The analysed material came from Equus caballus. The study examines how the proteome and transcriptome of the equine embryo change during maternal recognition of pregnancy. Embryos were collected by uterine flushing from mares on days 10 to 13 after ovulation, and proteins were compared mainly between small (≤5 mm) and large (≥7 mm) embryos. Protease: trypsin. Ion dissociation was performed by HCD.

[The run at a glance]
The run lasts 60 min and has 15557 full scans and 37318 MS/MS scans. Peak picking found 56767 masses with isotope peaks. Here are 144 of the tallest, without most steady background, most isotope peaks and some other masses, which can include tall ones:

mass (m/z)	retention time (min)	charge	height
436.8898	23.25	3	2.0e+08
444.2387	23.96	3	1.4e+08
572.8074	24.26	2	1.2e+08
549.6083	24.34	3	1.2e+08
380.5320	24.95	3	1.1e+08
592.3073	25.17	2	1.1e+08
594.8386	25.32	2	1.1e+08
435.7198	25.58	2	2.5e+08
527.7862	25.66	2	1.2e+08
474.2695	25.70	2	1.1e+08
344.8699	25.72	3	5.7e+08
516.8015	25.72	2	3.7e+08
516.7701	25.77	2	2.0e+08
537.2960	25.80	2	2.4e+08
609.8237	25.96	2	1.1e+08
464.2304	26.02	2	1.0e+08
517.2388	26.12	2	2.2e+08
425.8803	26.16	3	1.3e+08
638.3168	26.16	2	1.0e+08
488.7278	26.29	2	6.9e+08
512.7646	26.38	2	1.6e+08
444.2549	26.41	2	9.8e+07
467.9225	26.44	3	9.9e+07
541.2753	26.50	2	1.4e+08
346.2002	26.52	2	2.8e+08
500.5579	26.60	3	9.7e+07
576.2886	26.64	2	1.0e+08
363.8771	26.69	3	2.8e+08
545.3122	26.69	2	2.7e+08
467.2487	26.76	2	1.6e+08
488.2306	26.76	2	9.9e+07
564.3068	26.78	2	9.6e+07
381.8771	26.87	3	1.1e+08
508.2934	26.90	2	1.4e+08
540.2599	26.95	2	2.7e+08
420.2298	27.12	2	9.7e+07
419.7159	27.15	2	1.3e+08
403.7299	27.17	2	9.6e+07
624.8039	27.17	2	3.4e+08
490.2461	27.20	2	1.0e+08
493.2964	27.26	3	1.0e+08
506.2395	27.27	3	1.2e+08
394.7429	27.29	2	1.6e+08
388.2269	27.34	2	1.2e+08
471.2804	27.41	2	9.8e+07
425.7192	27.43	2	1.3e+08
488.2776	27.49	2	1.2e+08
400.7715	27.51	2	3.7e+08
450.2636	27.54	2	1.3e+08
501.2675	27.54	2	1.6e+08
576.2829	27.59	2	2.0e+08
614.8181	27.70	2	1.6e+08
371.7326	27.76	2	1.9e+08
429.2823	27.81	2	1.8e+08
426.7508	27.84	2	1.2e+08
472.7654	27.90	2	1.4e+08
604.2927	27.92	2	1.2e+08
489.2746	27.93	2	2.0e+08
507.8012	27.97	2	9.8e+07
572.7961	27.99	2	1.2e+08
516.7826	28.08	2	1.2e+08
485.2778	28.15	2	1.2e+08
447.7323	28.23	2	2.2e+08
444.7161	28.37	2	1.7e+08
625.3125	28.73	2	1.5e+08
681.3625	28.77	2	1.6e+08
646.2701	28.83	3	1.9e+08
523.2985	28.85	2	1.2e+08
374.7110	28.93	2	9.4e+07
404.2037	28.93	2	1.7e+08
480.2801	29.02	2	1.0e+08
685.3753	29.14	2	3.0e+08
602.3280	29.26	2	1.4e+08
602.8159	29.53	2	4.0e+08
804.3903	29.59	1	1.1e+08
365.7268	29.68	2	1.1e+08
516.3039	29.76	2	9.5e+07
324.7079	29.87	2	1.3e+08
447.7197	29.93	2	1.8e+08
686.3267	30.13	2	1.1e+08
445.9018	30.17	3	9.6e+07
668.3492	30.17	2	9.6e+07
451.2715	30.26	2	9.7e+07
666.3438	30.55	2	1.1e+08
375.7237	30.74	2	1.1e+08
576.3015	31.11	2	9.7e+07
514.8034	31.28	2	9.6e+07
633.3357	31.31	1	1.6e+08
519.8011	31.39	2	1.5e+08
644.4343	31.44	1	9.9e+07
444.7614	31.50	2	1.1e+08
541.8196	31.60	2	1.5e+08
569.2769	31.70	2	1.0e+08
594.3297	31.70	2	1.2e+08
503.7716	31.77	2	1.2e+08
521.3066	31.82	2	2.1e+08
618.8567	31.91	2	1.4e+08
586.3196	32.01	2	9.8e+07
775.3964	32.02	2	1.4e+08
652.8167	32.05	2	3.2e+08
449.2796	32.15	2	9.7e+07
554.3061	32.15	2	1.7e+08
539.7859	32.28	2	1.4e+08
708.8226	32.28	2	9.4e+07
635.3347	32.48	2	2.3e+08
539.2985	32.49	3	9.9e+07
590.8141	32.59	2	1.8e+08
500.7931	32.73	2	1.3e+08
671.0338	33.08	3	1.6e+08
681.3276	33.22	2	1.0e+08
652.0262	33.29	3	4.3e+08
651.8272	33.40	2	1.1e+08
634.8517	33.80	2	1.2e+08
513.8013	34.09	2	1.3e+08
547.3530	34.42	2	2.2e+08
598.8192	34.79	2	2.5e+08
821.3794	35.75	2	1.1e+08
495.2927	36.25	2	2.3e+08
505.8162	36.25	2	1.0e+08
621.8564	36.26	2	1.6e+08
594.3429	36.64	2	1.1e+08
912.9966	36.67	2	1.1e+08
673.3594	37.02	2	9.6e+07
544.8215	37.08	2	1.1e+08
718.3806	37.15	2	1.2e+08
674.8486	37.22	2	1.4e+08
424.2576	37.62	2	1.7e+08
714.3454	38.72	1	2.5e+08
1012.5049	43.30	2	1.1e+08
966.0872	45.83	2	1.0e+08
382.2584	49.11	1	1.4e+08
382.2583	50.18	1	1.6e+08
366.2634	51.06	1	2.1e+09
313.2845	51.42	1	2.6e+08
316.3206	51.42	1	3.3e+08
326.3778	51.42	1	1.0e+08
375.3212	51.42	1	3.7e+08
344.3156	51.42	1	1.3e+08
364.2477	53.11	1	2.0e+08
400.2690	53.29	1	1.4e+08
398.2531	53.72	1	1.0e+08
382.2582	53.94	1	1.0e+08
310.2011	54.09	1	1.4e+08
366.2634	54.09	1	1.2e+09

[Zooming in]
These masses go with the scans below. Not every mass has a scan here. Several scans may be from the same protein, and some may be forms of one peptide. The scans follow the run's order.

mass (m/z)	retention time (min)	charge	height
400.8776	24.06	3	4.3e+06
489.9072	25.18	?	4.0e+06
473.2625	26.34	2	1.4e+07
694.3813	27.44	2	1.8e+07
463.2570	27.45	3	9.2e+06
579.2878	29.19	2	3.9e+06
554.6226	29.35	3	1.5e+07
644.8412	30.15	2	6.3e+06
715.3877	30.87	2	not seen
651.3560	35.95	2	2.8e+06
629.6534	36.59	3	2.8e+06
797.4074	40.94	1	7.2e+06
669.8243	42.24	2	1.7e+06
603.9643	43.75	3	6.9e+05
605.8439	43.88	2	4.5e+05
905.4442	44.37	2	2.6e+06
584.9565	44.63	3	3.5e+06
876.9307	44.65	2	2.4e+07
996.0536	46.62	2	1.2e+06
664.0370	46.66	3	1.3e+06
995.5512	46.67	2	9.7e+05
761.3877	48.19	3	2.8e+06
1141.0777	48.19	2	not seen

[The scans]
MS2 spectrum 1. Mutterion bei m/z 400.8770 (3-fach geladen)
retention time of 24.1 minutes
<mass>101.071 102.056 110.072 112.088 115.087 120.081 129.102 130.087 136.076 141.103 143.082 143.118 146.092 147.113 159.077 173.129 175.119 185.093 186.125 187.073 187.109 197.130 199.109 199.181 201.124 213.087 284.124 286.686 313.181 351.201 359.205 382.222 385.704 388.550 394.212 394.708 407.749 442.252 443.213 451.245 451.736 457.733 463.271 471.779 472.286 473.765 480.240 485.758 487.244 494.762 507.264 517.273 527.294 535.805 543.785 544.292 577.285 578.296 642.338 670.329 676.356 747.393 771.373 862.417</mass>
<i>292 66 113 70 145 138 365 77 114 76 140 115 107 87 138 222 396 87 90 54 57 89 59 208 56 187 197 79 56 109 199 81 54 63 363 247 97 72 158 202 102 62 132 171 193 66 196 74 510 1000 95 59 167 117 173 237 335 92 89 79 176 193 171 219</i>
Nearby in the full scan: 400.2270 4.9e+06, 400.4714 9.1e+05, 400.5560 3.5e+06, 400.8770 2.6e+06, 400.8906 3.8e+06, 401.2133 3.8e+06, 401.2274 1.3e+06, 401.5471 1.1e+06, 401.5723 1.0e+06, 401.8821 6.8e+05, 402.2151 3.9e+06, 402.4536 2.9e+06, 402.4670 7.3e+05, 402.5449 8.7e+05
What each peak is:
175.119 y1
577.285 y4
676.356 y5
747.393 y6
862.417 y7
480.240 y8^2
143.082 b2
115.087 a2
112.088 immonium R-NH3
Best match: AAVPDAVGK(+57.02)C(+57.02)R
Confidence: fair
Source protein: Sodium/potassium-transporting ATPase subunit alpha-1 (ATP1A1, P18907), if the peptide is right

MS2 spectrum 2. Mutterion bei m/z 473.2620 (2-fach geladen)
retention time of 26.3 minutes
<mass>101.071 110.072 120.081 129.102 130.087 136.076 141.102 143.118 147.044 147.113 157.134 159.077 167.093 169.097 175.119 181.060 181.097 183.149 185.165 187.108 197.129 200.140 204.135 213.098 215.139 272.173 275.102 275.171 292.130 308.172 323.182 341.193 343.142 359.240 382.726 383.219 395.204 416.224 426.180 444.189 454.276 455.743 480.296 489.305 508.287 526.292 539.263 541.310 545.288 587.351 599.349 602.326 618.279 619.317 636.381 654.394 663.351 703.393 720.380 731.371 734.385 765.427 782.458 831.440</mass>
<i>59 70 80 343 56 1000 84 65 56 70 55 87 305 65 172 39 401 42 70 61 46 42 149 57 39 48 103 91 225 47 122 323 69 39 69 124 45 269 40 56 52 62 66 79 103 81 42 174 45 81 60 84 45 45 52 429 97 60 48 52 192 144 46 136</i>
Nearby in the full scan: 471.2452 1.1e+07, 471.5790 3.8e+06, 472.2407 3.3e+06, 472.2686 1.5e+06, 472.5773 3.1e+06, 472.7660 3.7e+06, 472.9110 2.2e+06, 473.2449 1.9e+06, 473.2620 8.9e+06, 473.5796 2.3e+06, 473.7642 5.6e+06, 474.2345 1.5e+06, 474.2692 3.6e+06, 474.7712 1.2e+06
What each peak is:
147.113 y1
341.193 y2
454.276 y3
541.310 y4
654.394 y5
782.458 y6
292.130 b2
129.102 y1-H2O
130.087 y1-NH3
323.182 y2-H2O
636.381 y5-H2O
765.427 y6-NH3
382.726 y6-H2O^2
383.219 y6-NH3^2
275.102 b2-NH3
395.204 SIH(+57.02) internal
508.287 LSIH(+57.02) internal
101.071 immonium Q
110.072 immonium H
136.076 immonium Y
Best match: YQLSIH(+57.02)K
Confidence: fair
Source protein: Sodium/potassium-transporting ATPase subunit alpha-1 (ATP1A1, P18907), if the peptide is right

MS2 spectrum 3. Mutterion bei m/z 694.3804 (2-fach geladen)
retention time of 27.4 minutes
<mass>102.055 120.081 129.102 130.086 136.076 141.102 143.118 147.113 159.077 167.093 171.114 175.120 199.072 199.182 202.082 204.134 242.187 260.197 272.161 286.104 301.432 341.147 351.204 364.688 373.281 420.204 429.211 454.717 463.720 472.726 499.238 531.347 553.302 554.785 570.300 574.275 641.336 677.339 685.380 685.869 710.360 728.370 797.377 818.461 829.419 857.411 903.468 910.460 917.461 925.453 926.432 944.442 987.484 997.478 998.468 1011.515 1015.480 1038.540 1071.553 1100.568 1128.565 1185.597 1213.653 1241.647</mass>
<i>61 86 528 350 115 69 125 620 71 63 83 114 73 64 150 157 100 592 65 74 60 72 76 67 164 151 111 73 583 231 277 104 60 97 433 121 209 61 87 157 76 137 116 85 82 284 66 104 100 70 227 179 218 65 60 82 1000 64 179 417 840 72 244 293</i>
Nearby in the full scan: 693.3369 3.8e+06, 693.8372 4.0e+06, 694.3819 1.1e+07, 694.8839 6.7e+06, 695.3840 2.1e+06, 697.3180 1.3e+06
What each peak is:
147.113 y1
260.197 y2
373.281 y3
531.347 y5
818.461 y8
570.300 b6
641.336 b7
728.370 b8
364.688 b8^2
857.411 b9
429.211 b9^2
944.442 b10
472.726 b10^2
1015.480 b11
1128.565 b12
1241.647 b13
129.102 y1-H2O
130.086 y1-NH3
242.187 y2-H2O
1213.653 y13-H2O
710.360 b8-H2O
420.204 b9-H2O^2
926.432 b10-H2O
463.720 b10-H2O^2
997.478 b11-H2O
499.238 b11-H2O^2
829.419 a9
987.484 a11
1100.568 a12
685.380 p-H2O^2
685.869 p-NH3^2
143.118 AV-CO internal
159.077 AS internal
171.114 AV internal
272.161 SAL internal
102.055 immonium E
Best match: RAVAGDASESALLK
Confidence: firm
Source protein: Sodium/potassium-transporting ATPase subunit alpha-1 (ATP1A1, P18907)
Likely interfering peptide: AQAARPGGDTIFGK/2 at m/z 694.87, with y2 204.134, y3 351.204, b10 925.453, b11 1038.540, b12 1185.597

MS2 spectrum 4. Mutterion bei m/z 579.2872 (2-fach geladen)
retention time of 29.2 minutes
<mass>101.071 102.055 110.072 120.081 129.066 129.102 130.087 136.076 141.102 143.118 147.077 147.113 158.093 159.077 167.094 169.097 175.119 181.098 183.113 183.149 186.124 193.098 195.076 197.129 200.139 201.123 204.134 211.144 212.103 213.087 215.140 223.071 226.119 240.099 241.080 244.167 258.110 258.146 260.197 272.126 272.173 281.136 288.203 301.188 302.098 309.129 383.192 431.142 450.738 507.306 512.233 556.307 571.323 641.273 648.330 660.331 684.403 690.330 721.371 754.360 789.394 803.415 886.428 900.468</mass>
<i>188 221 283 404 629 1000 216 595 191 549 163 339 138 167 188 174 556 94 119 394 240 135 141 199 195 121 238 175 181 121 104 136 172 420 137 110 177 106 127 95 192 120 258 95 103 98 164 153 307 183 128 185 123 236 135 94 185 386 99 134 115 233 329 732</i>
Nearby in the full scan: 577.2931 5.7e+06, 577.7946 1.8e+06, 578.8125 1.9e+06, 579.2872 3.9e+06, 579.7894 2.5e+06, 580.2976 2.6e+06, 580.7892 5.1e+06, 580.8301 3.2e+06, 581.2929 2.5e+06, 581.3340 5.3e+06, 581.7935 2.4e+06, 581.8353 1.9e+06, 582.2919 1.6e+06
What each peak is:
147.113 y1
260.197 y2
690.330 y5
803.415 y6
900.468 y7
450.738 y7^2
258.110 b2
129.102 y1-H2O
130.087 y1-NH3
240.099 b2-H2O
241.080 b2-NH3
102.055 a1
431.142 DEE(+57.02) internal
754.360 PLDEE(+57.02)L internal
101.071 immonium Q
Best match: EQPLDEE(+57.02)LK
Confidence: speculative
Also possible: EQPLD(+57.02)EELK [speculative]; EQPLDE(+57.02)ELK [speculative]
Positional isomers that this scan does not fully resolve.
Source protein: Sodium/potassium-transporting ATPase subunit alpha-1 (ATP1A1, P18907), if the peptide is right

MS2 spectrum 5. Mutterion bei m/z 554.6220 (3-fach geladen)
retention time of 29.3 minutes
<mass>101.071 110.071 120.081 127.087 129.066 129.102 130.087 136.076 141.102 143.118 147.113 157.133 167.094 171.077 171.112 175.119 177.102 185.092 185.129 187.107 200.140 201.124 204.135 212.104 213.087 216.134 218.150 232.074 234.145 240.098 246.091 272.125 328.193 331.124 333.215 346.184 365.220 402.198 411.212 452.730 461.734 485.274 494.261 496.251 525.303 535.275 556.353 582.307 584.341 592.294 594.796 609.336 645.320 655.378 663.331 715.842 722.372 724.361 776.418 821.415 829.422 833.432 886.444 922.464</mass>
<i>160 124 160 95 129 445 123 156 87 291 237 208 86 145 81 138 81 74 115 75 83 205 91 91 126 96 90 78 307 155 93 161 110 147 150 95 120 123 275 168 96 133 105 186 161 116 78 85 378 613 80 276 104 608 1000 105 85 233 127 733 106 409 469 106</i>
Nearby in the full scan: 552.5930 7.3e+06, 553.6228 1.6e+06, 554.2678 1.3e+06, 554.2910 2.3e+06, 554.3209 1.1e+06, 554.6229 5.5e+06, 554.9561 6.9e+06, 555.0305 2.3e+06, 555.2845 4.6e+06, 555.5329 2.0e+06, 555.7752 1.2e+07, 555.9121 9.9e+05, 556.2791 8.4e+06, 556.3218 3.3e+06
What each peak is: nothing assigned
Best match: not identified

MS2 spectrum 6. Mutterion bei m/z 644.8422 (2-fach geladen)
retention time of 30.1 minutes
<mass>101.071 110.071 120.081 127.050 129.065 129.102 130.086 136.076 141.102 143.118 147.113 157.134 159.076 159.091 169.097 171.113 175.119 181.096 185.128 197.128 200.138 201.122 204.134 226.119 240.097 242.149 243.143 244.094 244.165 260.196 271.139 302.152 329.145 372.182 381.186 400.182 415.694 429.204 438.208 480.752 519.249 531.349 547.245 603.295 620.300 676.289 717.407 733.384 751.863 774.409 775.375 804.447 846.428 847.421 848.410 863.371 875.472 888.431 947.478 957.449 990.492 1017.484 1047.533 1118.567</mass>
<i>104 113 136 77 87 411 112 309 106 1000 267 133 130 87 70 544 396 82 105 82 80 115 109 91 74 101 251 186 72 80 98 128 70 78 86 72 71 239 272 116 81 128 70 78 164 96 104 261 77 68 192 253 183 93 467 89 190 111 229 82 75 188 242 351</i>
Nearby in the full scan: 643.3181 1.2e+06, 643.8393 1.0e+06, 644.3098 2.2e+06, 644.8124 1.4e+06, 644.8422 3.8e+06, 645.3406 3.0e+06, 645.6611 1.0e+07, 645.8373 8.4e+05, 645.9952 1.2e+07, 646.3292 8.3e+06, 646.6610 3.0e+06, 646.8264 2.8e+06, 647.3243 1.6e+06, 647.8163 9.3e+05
Relative to scan 3, this peptide measures about 99.08 Da lighter. Shared peaks include that scan's y1, y2 and y5.
What each peak is:
147.113 y1
260.196 y2
531.349 y5
717.407 y6
804.447 y7
875.472 y8
990.492 y9
1047.533 y10
1118.567 y11
171.113 b2
242.149 b3
129.102 y1-H2O
130.086 y1-NH3
143.118 a2
244.094 AGD internal
Best match: AVAGDASE(+57.02)SALLK
Confidence: good
Source protein: Sodium/potassium-transporting ATPase subunit alpha-1 (ATP1A1, P18907)

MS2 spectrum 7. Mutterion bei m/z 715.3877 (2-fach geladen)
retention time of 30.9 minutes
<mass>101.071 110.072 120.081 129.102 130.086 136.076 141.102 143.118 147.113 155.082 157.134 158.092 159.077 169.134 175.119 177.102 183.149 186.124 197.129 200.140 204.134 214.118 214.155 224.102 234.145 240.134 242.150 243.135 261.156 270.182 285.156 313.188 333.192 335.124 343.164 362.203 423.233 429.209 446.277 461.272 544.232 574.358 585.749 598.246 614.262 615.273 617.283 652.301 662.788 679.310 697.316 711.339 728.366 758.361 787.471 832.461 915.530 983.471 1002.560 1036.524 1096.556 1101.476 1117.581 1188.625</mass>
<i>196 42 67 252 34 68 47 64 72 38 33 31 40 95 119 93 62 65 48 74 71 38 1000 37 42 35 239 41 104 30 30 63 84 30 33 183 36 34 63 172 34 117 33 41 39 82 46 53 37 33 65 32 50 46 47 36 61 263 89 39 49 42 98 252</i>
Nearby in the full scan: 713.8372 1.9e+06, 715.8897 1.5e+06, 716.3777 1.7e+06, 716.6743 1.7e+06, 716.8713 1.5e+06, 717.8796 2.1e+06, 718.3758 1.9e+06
What each peak is:
147.113 y1
204.134 y2
261.156 y3
362.203 y4
461.272 y5
574.358 y6
787.471 y8
915.530 y10
1002.560 y11
1117.581 y12
1188.625 y13
242.150 b2
313.188 b3
129.102 y1-H2O
130.086 y1-NH3
186.124 y2-H2O
101.071 a1
214.155 a2
159.077 TG internal
214.118 NV internal
285.156 ANV internal
Best match: (+57.02)-AIADSGANVIVTGGK
Confidence: fair
Source protein: T-complex protein 1 subunit theta (K9K236), if the peptide is right

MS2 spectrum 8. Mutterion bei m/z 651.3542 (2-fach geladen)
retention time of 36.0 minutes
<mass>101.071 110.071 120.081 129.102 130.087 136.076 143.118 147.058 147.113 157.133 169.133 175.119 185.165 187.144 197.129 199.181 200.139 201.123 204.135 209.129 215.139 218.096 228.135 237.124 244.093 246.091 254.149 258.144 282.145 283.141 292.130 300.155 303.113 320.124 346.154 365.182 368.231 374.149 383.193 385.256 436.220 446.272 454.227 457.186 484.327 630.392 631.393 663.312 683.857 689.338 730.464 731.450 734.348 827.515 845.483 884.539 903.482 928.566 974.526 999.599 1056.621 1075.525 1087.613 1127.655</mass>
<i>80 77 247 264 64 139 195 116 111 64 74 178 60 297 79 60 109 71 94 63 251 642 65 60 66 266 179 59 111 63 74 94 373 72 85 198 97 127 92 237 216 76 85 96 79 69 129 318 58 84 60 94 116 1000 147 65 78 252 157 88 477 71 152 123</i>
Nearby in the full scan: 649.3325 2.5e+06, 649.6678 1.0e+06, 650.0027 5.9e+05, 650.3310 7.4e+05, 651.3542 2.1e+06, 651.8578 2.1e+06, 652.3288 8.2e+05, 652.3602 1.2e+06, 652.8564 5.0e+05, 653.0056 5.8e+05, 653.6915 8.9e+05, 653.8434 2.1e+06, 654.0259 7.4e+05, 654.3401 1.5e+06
What each peak is:
175.119 y1
385.256 y3
484.327 y4
631.393 y5
730.464 y6
827.515 y7
928.566 y8
999.599 y9
1056.621 y10
1127.655 y11
246.091 b2
303.113 b3
374.149 b4
368.231 y3-NH3
457.186 b5-H2O
147.058 a1
218.096 a2
346.154 a4
169.133 PV-CO internal
197.129 PV internal
120.081 immonium F
Best match: (+43.01)-MAGATPVFVPLR
Confidence: good
Source protein: Kynurenine--oxoglutarate transaminase 3 (KYAT3, A0A3Q2HAK8)

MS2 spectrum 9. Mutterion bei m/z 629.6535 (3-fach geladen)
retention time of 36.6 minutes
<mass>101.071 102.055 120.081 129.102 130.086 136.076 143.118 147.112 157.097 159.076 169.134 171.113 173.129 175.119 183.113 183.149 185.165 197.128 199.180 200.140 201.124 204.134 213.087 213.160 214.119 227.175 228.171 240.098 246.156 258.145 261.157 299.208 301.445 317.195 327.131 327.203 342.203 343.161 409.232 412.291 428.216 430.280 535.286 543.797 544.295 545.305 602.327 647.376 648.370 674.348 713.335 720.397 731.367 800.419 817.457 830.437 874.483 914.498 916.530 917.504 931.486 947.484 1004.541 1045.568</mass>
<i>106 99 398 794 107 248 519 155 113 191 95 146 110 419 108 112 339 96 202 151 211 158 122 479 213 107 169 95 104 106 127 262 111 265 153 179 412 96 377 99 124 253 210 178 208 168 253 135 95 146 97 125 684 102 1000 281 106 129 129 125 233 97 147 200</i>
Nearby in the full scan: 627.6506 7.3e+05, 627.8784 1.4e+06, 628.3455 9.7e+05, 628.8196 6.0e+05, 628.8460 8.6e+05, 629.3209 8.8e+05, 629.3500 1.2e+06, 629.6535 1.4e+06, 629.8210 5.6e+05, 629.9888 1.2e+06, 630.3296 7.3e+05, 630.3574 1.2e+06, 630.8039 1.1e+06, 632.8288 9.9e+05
What each peak is:
175.119 y1
246.156 y2
317.195 y3
430.280 y4
602.327 y5
731.367 y6
830.437 y7
931.486 y8
157.097 b2
214.119 b3
327.203 b4
129.102 a2
299.208 a4
428.216 D(+57.02)IAA internal
102.055 immonium E
Best match: GVGIISEGNETVED(+57.02)IAAR
Confidence: tentative
Also possible: GVGIISEGNETVE(+57.02)DIAAR [speculative]
Positional isomers that this scan does not fully resolve.
Source protein: Sodium/potassium-transporting ATPase subunit alpha-1 (ATP1A1, P18907), if the peptide is right

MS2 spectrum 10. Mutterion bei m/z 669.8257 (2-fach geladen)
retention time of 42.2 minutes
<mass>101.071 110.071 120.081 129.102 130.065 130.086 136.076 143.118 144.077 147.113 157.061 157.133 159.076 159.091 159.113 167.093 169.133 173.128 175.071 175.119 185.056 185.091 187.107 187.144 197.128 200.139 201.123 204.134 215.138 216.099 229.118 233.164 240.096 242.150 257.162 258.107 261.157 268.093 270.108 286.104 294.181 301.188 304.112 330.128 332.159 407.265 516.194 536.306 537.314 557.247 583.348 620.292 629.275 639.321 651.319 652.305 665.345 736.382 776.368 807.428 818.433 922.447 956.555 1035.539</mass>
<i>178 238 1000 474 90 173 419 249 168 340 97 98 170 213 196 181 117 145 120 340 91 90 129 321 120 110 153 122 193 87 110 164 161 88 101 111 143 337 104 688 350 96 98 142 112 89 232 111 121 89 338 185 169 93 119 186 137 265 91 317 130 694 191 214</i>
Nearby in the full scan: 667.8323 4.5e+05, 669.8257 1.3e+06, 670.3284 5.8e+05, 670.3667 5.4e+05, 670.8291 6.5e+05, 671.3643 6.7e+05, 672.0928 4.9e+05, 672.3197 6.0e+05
What each peak is:
147.113 y1
294.181 y2
407.265 y3
536.306 y4
665.345 y5
736.382 y6
807.428 y7
922.447 y8
1035.539 y9
304.112 b3
129.102 y1-H2O
130.086 y1-NH3
185.056 b2-H2O
286.104 b3-H2O
175.071 a2
258.107 DAA internal
330.128 AEE internal
120.081 immonium F
Best match: DSTLDAAEEIFK
Confidence: firm
Source protein: Kynurenine--oxoglutarate transaminase 3 (KYAT3, A0A3Q2HAK8)

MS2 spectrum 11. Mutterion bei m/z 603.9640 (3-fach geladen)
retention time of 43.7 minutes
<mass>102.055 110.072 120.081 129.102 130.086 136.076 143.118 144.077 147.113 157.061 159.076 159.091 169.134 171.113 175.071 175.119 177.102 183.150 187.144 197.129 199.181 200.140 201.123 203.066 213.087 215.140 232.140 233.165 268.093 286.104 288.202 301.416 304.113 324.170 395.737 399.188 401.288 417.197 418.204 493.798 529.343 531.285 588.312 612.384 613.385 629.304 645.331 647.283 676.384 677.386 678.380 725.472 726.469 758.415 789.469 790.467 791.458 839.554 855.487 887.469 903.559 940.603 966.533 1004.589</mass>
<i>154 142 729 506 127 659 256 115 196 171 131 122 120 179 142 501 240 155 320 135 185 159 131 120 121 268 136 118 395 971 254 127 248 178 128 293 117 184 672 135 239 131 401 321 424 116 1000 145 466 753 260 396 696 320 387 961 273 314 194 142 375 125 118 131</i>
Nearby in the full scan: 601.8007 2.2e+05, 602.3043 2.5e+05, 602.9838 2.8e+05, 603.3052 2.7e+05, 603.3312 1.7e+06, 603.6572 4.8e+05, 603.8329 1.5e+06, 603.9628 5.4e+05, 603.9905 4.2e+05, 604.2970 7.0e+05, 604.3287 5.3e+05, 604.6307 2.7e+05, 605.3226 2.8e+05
What each peak is:
175.119 y1
418.204 y3
531.285 y4
588.312 y5
645.331 y6
758.415 y7
887.469 y8
647.283 b6
159.076 a2
102.055 immonium E
120.081 immonium F
136.076 immonium Y
Best match: DAFQNAYLELGGLGE(+57.02)R
Confidence: fair
Source protein: Sodium/potassium-transporting ATPase subunit alpha-1 (ATP1A1, P18907), if the peptide is right

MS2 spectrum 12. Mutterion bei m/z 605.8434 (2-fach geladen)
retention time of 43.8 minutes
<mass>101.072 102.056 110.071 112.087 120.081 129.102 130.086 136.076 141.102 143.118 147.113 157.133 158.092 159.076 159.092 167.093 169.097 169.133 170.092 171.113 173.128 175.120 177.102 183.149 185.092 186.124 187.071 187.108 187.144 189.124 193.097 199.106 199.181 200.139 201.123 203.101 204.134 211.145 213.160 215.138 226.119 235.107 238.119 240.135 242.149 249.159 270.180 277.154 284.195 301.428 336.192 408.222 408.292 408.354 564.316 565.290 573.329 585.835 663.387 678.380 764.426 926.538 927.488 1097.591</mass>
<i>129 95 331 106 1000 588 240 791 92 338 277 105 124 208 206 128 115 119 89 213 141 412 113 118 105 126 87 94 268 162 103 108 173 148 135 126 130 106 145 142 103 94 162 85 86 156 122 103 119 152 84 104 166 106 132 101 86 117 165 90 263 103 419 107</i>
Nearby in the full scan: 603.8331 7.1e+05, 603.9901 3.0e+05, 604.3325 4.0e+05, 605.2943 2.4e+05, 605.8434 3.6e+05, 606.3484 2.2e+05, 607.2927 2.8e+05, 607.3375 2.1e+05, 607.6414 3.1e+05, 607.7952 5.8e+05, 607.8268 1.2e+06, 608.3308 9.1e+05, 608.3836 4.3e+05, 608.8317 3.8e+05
What each peak is:
175.120 y1
564.316 y4
663.387 y5
764.426 y6
927.488 y7
1097.591 y9
171.113 b2
284.195 b3
158.092 y1-NH3
143.118 a2
102.056 immonium E
112.087 immonium R-NH3
120.081 immonium F
136.076 immonium Y
Best match: LGIYTVLFER
Confidence: good
Source protein: Mitochondrial 2-oxoglutarate/malate carrier protein (SLC25A11, A0A9L0RFG6)

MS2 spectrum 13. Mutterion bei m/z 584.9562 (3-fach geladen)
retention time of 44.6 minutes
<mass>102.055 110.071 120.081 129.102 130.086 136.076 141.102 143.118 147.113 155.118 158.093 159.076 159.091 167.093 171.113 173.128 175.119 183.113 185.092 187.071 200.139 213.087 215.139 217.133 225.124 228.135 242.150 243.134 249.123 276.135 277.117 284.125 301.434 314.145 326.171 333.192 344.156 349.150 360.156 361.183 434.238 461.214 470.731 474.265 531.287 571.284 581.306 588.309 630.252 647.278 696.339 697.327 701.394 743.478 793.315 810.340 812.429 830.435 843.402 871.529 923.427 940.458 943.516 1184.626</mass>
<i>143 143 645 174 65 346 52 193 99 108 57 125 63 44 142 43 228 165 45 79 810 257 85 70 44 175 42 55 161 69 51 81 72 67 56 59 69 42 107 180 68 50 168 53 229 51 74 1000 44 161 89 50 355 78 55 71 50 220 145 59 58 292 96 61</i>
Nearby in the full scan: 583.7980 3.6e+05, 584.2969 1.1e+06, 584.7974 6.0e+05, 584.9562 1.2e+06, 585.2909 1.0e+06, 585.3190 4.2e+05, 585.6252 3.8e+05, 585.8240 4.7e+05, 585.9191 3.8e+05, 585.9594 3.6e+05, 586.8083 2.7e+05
What each peak is:
175.119 y1
361.183 y3
474.265 y4
531.287 y5
588.309 y6
701.394 y7
830.435 y8
943.516 y9
187.071 b2
647.278 b6
810.340 b7
923.427 b8
158.093 y1-NH3
344.156 y3-NH3
571.284 y6-NH3
812.429 y8-H2O
630.252 b6-NH3
793.315 b7-NH3
159.076 a2
143.118 LG-CO internal
171.113 LG internal
215.139 LE-CO internal
225.124 LE-H2O internal
228.135 LGG internal
243.134 LE internal
276.135 FQ internal
314.145 QNA internal
349.150 NAY internal
461.214 AFQN internal
102.055 immonium E
120.081 immonium F
136.076 immonium Y
Best match: DAFQNAYLELGGLGER
Confidence: firm
Source protein: Sodium/potassium-transporting ATPase subunit alpha-1 (ATP1A1, P18907)

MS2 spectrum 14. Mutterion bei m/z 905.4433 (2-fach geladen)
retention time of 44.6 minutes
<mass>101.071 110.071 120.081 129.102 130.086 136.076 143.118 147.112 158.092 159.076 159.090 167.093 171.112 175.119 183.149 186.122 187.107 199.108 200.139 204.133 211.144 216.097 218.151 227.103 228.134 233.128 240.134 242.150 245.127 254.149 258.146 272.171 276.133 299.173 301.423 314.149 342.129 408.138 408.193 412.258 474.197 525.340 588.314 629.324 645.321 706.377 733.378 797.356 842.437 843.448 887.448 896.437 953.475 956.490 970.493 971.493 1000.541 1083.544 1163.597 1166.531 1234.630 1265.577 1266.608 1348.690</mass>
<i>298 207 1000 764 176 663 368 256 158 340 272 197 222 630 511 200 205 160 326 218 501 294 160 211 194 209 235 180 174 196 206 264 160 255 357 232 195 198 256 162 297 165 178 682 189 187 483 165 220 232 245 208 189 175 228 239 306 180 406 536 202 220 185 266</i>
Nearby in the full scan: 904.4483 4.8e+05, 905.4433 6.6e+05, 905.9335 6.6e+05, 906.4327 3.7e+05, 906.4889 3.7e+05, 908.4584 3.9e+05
Against scan 13, the neutral mass is about 57.03 Da heavier. The peaks in common include that scan's y1. Shifted by that mass: that scan's y5 to 588.314, y6 to 645.321, y8 to 887.448, y9 to 1000.541.
What each peak is:
175.119 y1
588.314 y5
645.321 y6
887.448 y8
1000.541 y9
1163.597 y10
1234.630 y11
1348.690 y12
158.092 y1-NH3
159.076 a2
896.437 p-H2O^2
228.134 LGG internal
101.071 immonium Q
120.081 immonium F
136.076 immonium Y
Best match: DAFQNAYLELGGLGE(+57.02)R
Confidence: tentative
Also possible: DAFQNAYLE(+57.02)LGGLGER [speculative]
Positional isomers that this scan does not fully resolve.
Source protein: Sodium/potassium-transporting ATPase subunit alpha-1 (ATP1A1, P18907), if the peptide is right

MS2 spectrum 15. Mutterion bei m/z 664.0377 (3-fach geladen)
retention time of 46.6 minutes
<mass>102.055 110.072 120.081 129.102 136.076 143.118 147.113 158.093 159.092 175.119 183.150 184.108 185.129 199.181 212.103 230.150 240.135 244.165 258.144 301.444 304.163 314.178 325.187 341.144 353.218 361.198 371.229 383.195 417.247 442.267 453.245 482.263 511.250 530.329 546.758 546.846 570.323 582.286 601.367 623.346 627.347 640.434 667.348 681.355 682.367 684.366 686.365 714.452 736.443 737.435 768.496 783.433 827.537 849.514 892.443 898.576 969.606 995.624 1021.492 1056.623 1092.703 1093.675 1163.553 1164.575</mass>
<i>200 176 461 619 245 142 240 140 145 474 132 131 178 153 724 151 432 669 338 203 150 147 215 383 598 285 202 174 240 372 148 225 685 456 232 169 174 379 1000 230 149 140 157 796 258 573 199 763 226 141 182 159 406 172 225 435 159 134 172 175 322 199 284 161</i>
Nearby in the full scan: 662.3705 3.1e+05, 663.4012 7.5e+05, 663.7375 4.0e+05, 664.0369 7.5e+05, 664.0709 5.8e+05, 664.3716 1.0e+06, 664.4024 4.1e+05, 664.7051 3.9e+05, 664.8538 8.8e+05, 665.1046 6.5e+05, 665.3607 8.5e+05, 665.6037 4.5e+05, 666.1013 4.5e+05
What each peak is:
175.119 y1
304.163 y2
417.247 y3
530.329 y4
601.367 y5
714.452 y6
827.537 y7
898.576 y8
969.606 y9
383.195 b4
482.263 b5
681.355 b8
892.443 b10
1021.492 b11
1163.553 b13
158.093 y1-NH3
341.144 PNE internal
511.250 PEGVAG internal
102.055 immonium E
Best match: VPEGVAGAPNEAALLALLER
Confidence: firm
Source protein: RNA-binding protein 47 (RBM47, F6SWR2)

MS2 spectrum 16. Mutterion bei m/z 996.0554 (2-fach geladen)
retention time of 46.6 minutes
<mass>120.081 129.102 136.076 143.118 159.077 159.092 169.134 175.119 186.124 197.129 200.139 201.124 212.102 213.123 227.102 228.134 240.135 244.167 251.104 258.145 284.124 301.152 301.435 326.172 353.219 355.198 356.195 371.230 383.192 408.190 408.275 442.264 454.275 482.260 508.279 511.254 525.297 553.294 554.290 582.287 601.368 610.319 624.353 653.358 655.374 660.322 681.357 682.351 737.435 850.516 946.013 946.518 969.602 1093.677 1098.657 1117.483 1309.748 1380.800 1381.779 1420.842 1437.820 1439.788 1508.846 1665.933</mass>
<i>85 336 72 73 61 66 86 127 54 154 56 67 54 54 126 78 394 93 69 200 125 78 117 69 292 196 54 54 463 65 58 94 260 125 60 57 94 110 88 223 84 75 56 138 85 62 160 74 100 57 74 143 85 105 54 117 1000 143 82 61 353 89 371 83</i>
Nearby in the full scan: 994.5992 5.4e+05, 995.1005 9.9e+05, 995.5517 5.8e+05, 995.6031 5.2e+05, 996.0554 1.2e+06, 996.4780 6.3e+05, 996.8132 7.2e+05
What each peak is:
175.119 y1
601.368 y5
969.602 y9
1098.657 y10
1309.748 y12
655.374 y12^2
1380.800 y13
1437.820 y14
1508.846 y15
946.013 y19^2
197.129 b2
326.172 b3
383.192 b4
482.260 b5
553.294 b6
610.319 b7
681.357 b8
169.134 a2
355.198 a4
653.358 a8
212.102 PN internal
227.102 PE internal
228.134 GVA internal
284.124 PEG internal
511.254 PEGVAG internal
946.518 y19^2 iso1
Best match: VPEGVAGAPNEAALLALLER selected as M+1
Confidence: firm
Source protein: RNA-binding protein 47 (RBM47, F6SWR2)

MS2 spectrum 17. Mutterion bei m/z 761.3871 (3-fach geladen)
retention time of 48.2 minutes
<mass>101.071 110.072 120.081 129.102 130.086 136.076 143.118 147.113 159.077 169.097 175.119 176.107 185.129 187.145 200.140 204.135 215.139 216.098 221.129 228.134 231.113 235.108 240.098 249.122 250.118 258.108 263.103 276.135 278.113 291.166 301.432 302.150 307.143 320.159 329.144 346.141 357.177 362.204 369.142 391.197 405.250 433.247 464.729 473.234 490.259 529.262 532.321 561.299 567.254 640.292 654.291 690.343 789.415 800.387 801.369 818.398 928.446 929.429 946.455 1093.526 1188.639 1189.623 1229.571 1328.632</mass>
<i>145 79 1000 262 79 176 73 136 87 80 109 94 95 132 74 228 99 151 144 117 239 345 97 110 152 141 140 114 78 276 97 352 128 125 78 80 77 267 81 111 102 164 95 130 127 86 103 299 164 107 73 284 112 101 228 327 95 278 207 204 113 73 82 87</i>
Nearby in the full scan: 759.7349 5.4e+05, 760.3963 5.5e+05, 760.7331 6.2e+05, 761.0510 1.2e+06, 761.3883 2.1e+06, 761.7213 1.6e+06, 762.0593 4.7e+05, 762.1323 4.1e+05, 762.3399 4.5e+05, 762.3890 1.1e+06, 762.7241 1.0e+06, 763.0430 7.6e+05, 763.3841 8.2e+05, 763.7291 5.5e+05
What each peak is:
147.113 y1
204.135 y2
291.166 y3
362.204 y4
490.259 y5
561.299 y6
690.343 y7
818.398 y8
946.455 y9
1093.526 y10
249.122 b2
320.159 b3
433.247 b4
532.321 b5
789.415 b7
1188.639 b11
129.102 y1-H2O
130.086 y1-NH3
473.234 y5-NH3
800.387 y8-H2O
801.369 y8-NH3
928.446 y9-H2O
929.429 y9-NH3
464.729 y9-H2O^2
231.113 b2-H2O
302.150 b3-H2O
221.129 a2
405.250 a4
159.077 AS internal
185.129 AL internal
187.145 LT-CO internal
200.140 VQ-CO internal
215.139 LT internal
216.098 TN internal
228.134 VQ internal
240.098 QE-H2O internal
258.108 QE internal
276.135 FQ internal
329.144 QEA internal
357.177 VQE internal
101.071 immonium Q
120.081 immonium F
Best match: FTALVQELTNAFQQEAQASGK selected as M+1
Confidence: good
Source protein: Chitotriosidase-1 (CHIT1, F7AJP3)

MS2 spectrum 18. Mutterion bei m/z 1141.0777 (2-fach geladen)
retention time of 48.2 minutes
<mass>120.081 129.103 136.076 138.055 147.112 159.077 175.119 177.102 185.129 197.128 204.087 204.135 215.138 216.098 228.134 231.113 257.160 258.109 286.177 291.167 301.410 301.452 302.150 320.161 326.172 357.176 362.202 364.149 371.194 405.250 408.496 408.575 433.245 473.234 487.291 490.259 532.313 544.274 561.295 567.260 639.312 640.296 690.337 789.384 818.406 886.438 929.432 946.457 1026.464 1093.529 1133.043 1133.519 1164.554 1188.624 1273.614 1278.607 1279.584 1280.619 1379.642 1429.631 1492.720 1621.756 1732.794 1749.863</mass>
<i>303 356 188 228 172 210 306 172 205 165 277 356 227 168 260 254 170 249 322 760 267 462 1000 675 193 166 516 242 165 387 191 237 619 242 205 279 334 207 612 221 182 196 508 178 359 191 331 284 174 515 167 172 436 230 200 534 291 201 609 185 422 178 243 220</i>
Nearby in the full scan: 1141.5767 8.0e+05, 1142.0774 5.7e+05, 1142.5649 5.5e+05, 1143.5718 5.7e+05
What each peak is:
147.112 y1
204.135 y2
291.167 y3
362.202 y4
490.259 y5
561.295 y6
690.337 y7
818.406 y8
946.457 y9
1093.529 y10
1164.554 y11
1278.607 y12
1379.642 y13
1492.720 y14
1621.756 y15
1749.863 y16
320.161 b3
433.245 b4
532.313 b5
1188.624 b11
129.103 y1-H2O
473.234 y5-NH3
544.274 y6-NH3
929.432 y9-NH3
1732.794 y16-NH3
231.113 b2-H2O
302.150 b3-H2O
405.250 a4
159.077 AS internal
185.129 AL internal
197.128 LT-H2O internal
215.138 LT internal
216.098 TN internal
228.134 VQ internal
258.109 QE internal
286.177 TAL internal
357.176 VQE internal
371.194 QEL internal
120.081 immonium F
Best match: FTALVQELTNAFQQEAQASGK
Confidence: firm
Source protein: Chitotriosidase-1 (CHIT1, F7AJP3)

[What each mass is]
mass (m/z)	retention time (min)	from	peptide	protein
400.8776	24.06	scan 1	AAVPDAVGK(+57.02)C(+57.02)R (uncertain)	ATP1A1, if the peptide is right
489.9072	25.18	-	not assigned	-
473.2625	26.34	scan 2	YQLSIH(+57.02)K (uncertain)	ATP1A1, if the peptide is right
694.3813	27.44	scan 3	RAVAGDASESALLK	ATP1A1
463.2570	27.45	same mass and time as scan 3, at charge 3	RAVAGDASESALLK	ATP1A1
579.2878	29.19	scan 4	EQPLDEE(+57.02)LK (only a guess)	ATP1A1, if the peptide is right
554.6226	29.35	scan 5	not assigned	-
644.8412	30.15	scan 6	AVAGDASE(+57.02)SALLK	ATP1A1
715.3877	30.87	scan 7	(+57.02)-AIADSGANVIVTGGK (uncertain)	T-complex protein 1 subunit theta (K9K236), if the peptide is right
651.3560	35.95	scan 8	(+43.01)-MAGATPVFVPLR	KYAT3
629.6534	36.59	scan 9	GVGIISEGNETVED(+57.02)IAAR (only a guess)	ATP1A1, if the peptide is right
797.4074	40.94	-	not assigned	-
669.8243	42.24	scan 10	DSTLDAAEEIFK	KYAT3
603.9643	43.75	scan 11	DAFQNAYLELGGLGE(+57.02)R (uncertain)	ATP1A1, if the peptide is right
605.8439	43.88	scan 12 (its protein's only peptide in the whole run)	LGIYTVLFER	SLC25A11 (rests on one peptide)
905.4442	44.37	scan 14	DAFQNAYLELGGLGE(+57.02)R (uncertain)	ATP1A1, if the peptide is right
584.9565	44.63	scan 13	DAFQNAYLELGGLGER	ATP1A1
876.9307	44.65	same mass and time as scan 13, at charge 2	DAFQNAYLELGGLGER	ATP1A1
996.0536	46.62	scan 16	VPEGVAGAPNEAALLALLER selected as M+1	RBM47
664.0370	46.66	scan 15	VPEGVAGAPNEAALLALLER	RBM47
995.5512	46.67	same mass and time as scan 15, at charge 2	VPEGVAGAPNEAALLALLER	RBM47
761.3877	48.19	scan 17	FTALVQELTNAFQQEAQASGK selected as M+1	CHIT1
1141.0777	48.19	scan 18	FTALVQELTNAFQQEAQASGK	CHIT1

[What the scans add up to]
- Scans 3, 6 and 13: 3 peptides of Sodium/potassium-transporting ATPase subunit alpha-1 (ATP1A1, P18907). These scans cover residues 443-456 and 534-549 of its 1021 residues. Scans 1, 2, 4, 9, 11 and 14 may belong here too.
- Scans 8 and 10: 2 peptides of Kynurenine--oxoglutarate transaminase 3 (KYAT3, A0A3Q2HAK8). These scans cover residues 224-235 and 493-504 of its 511 residues.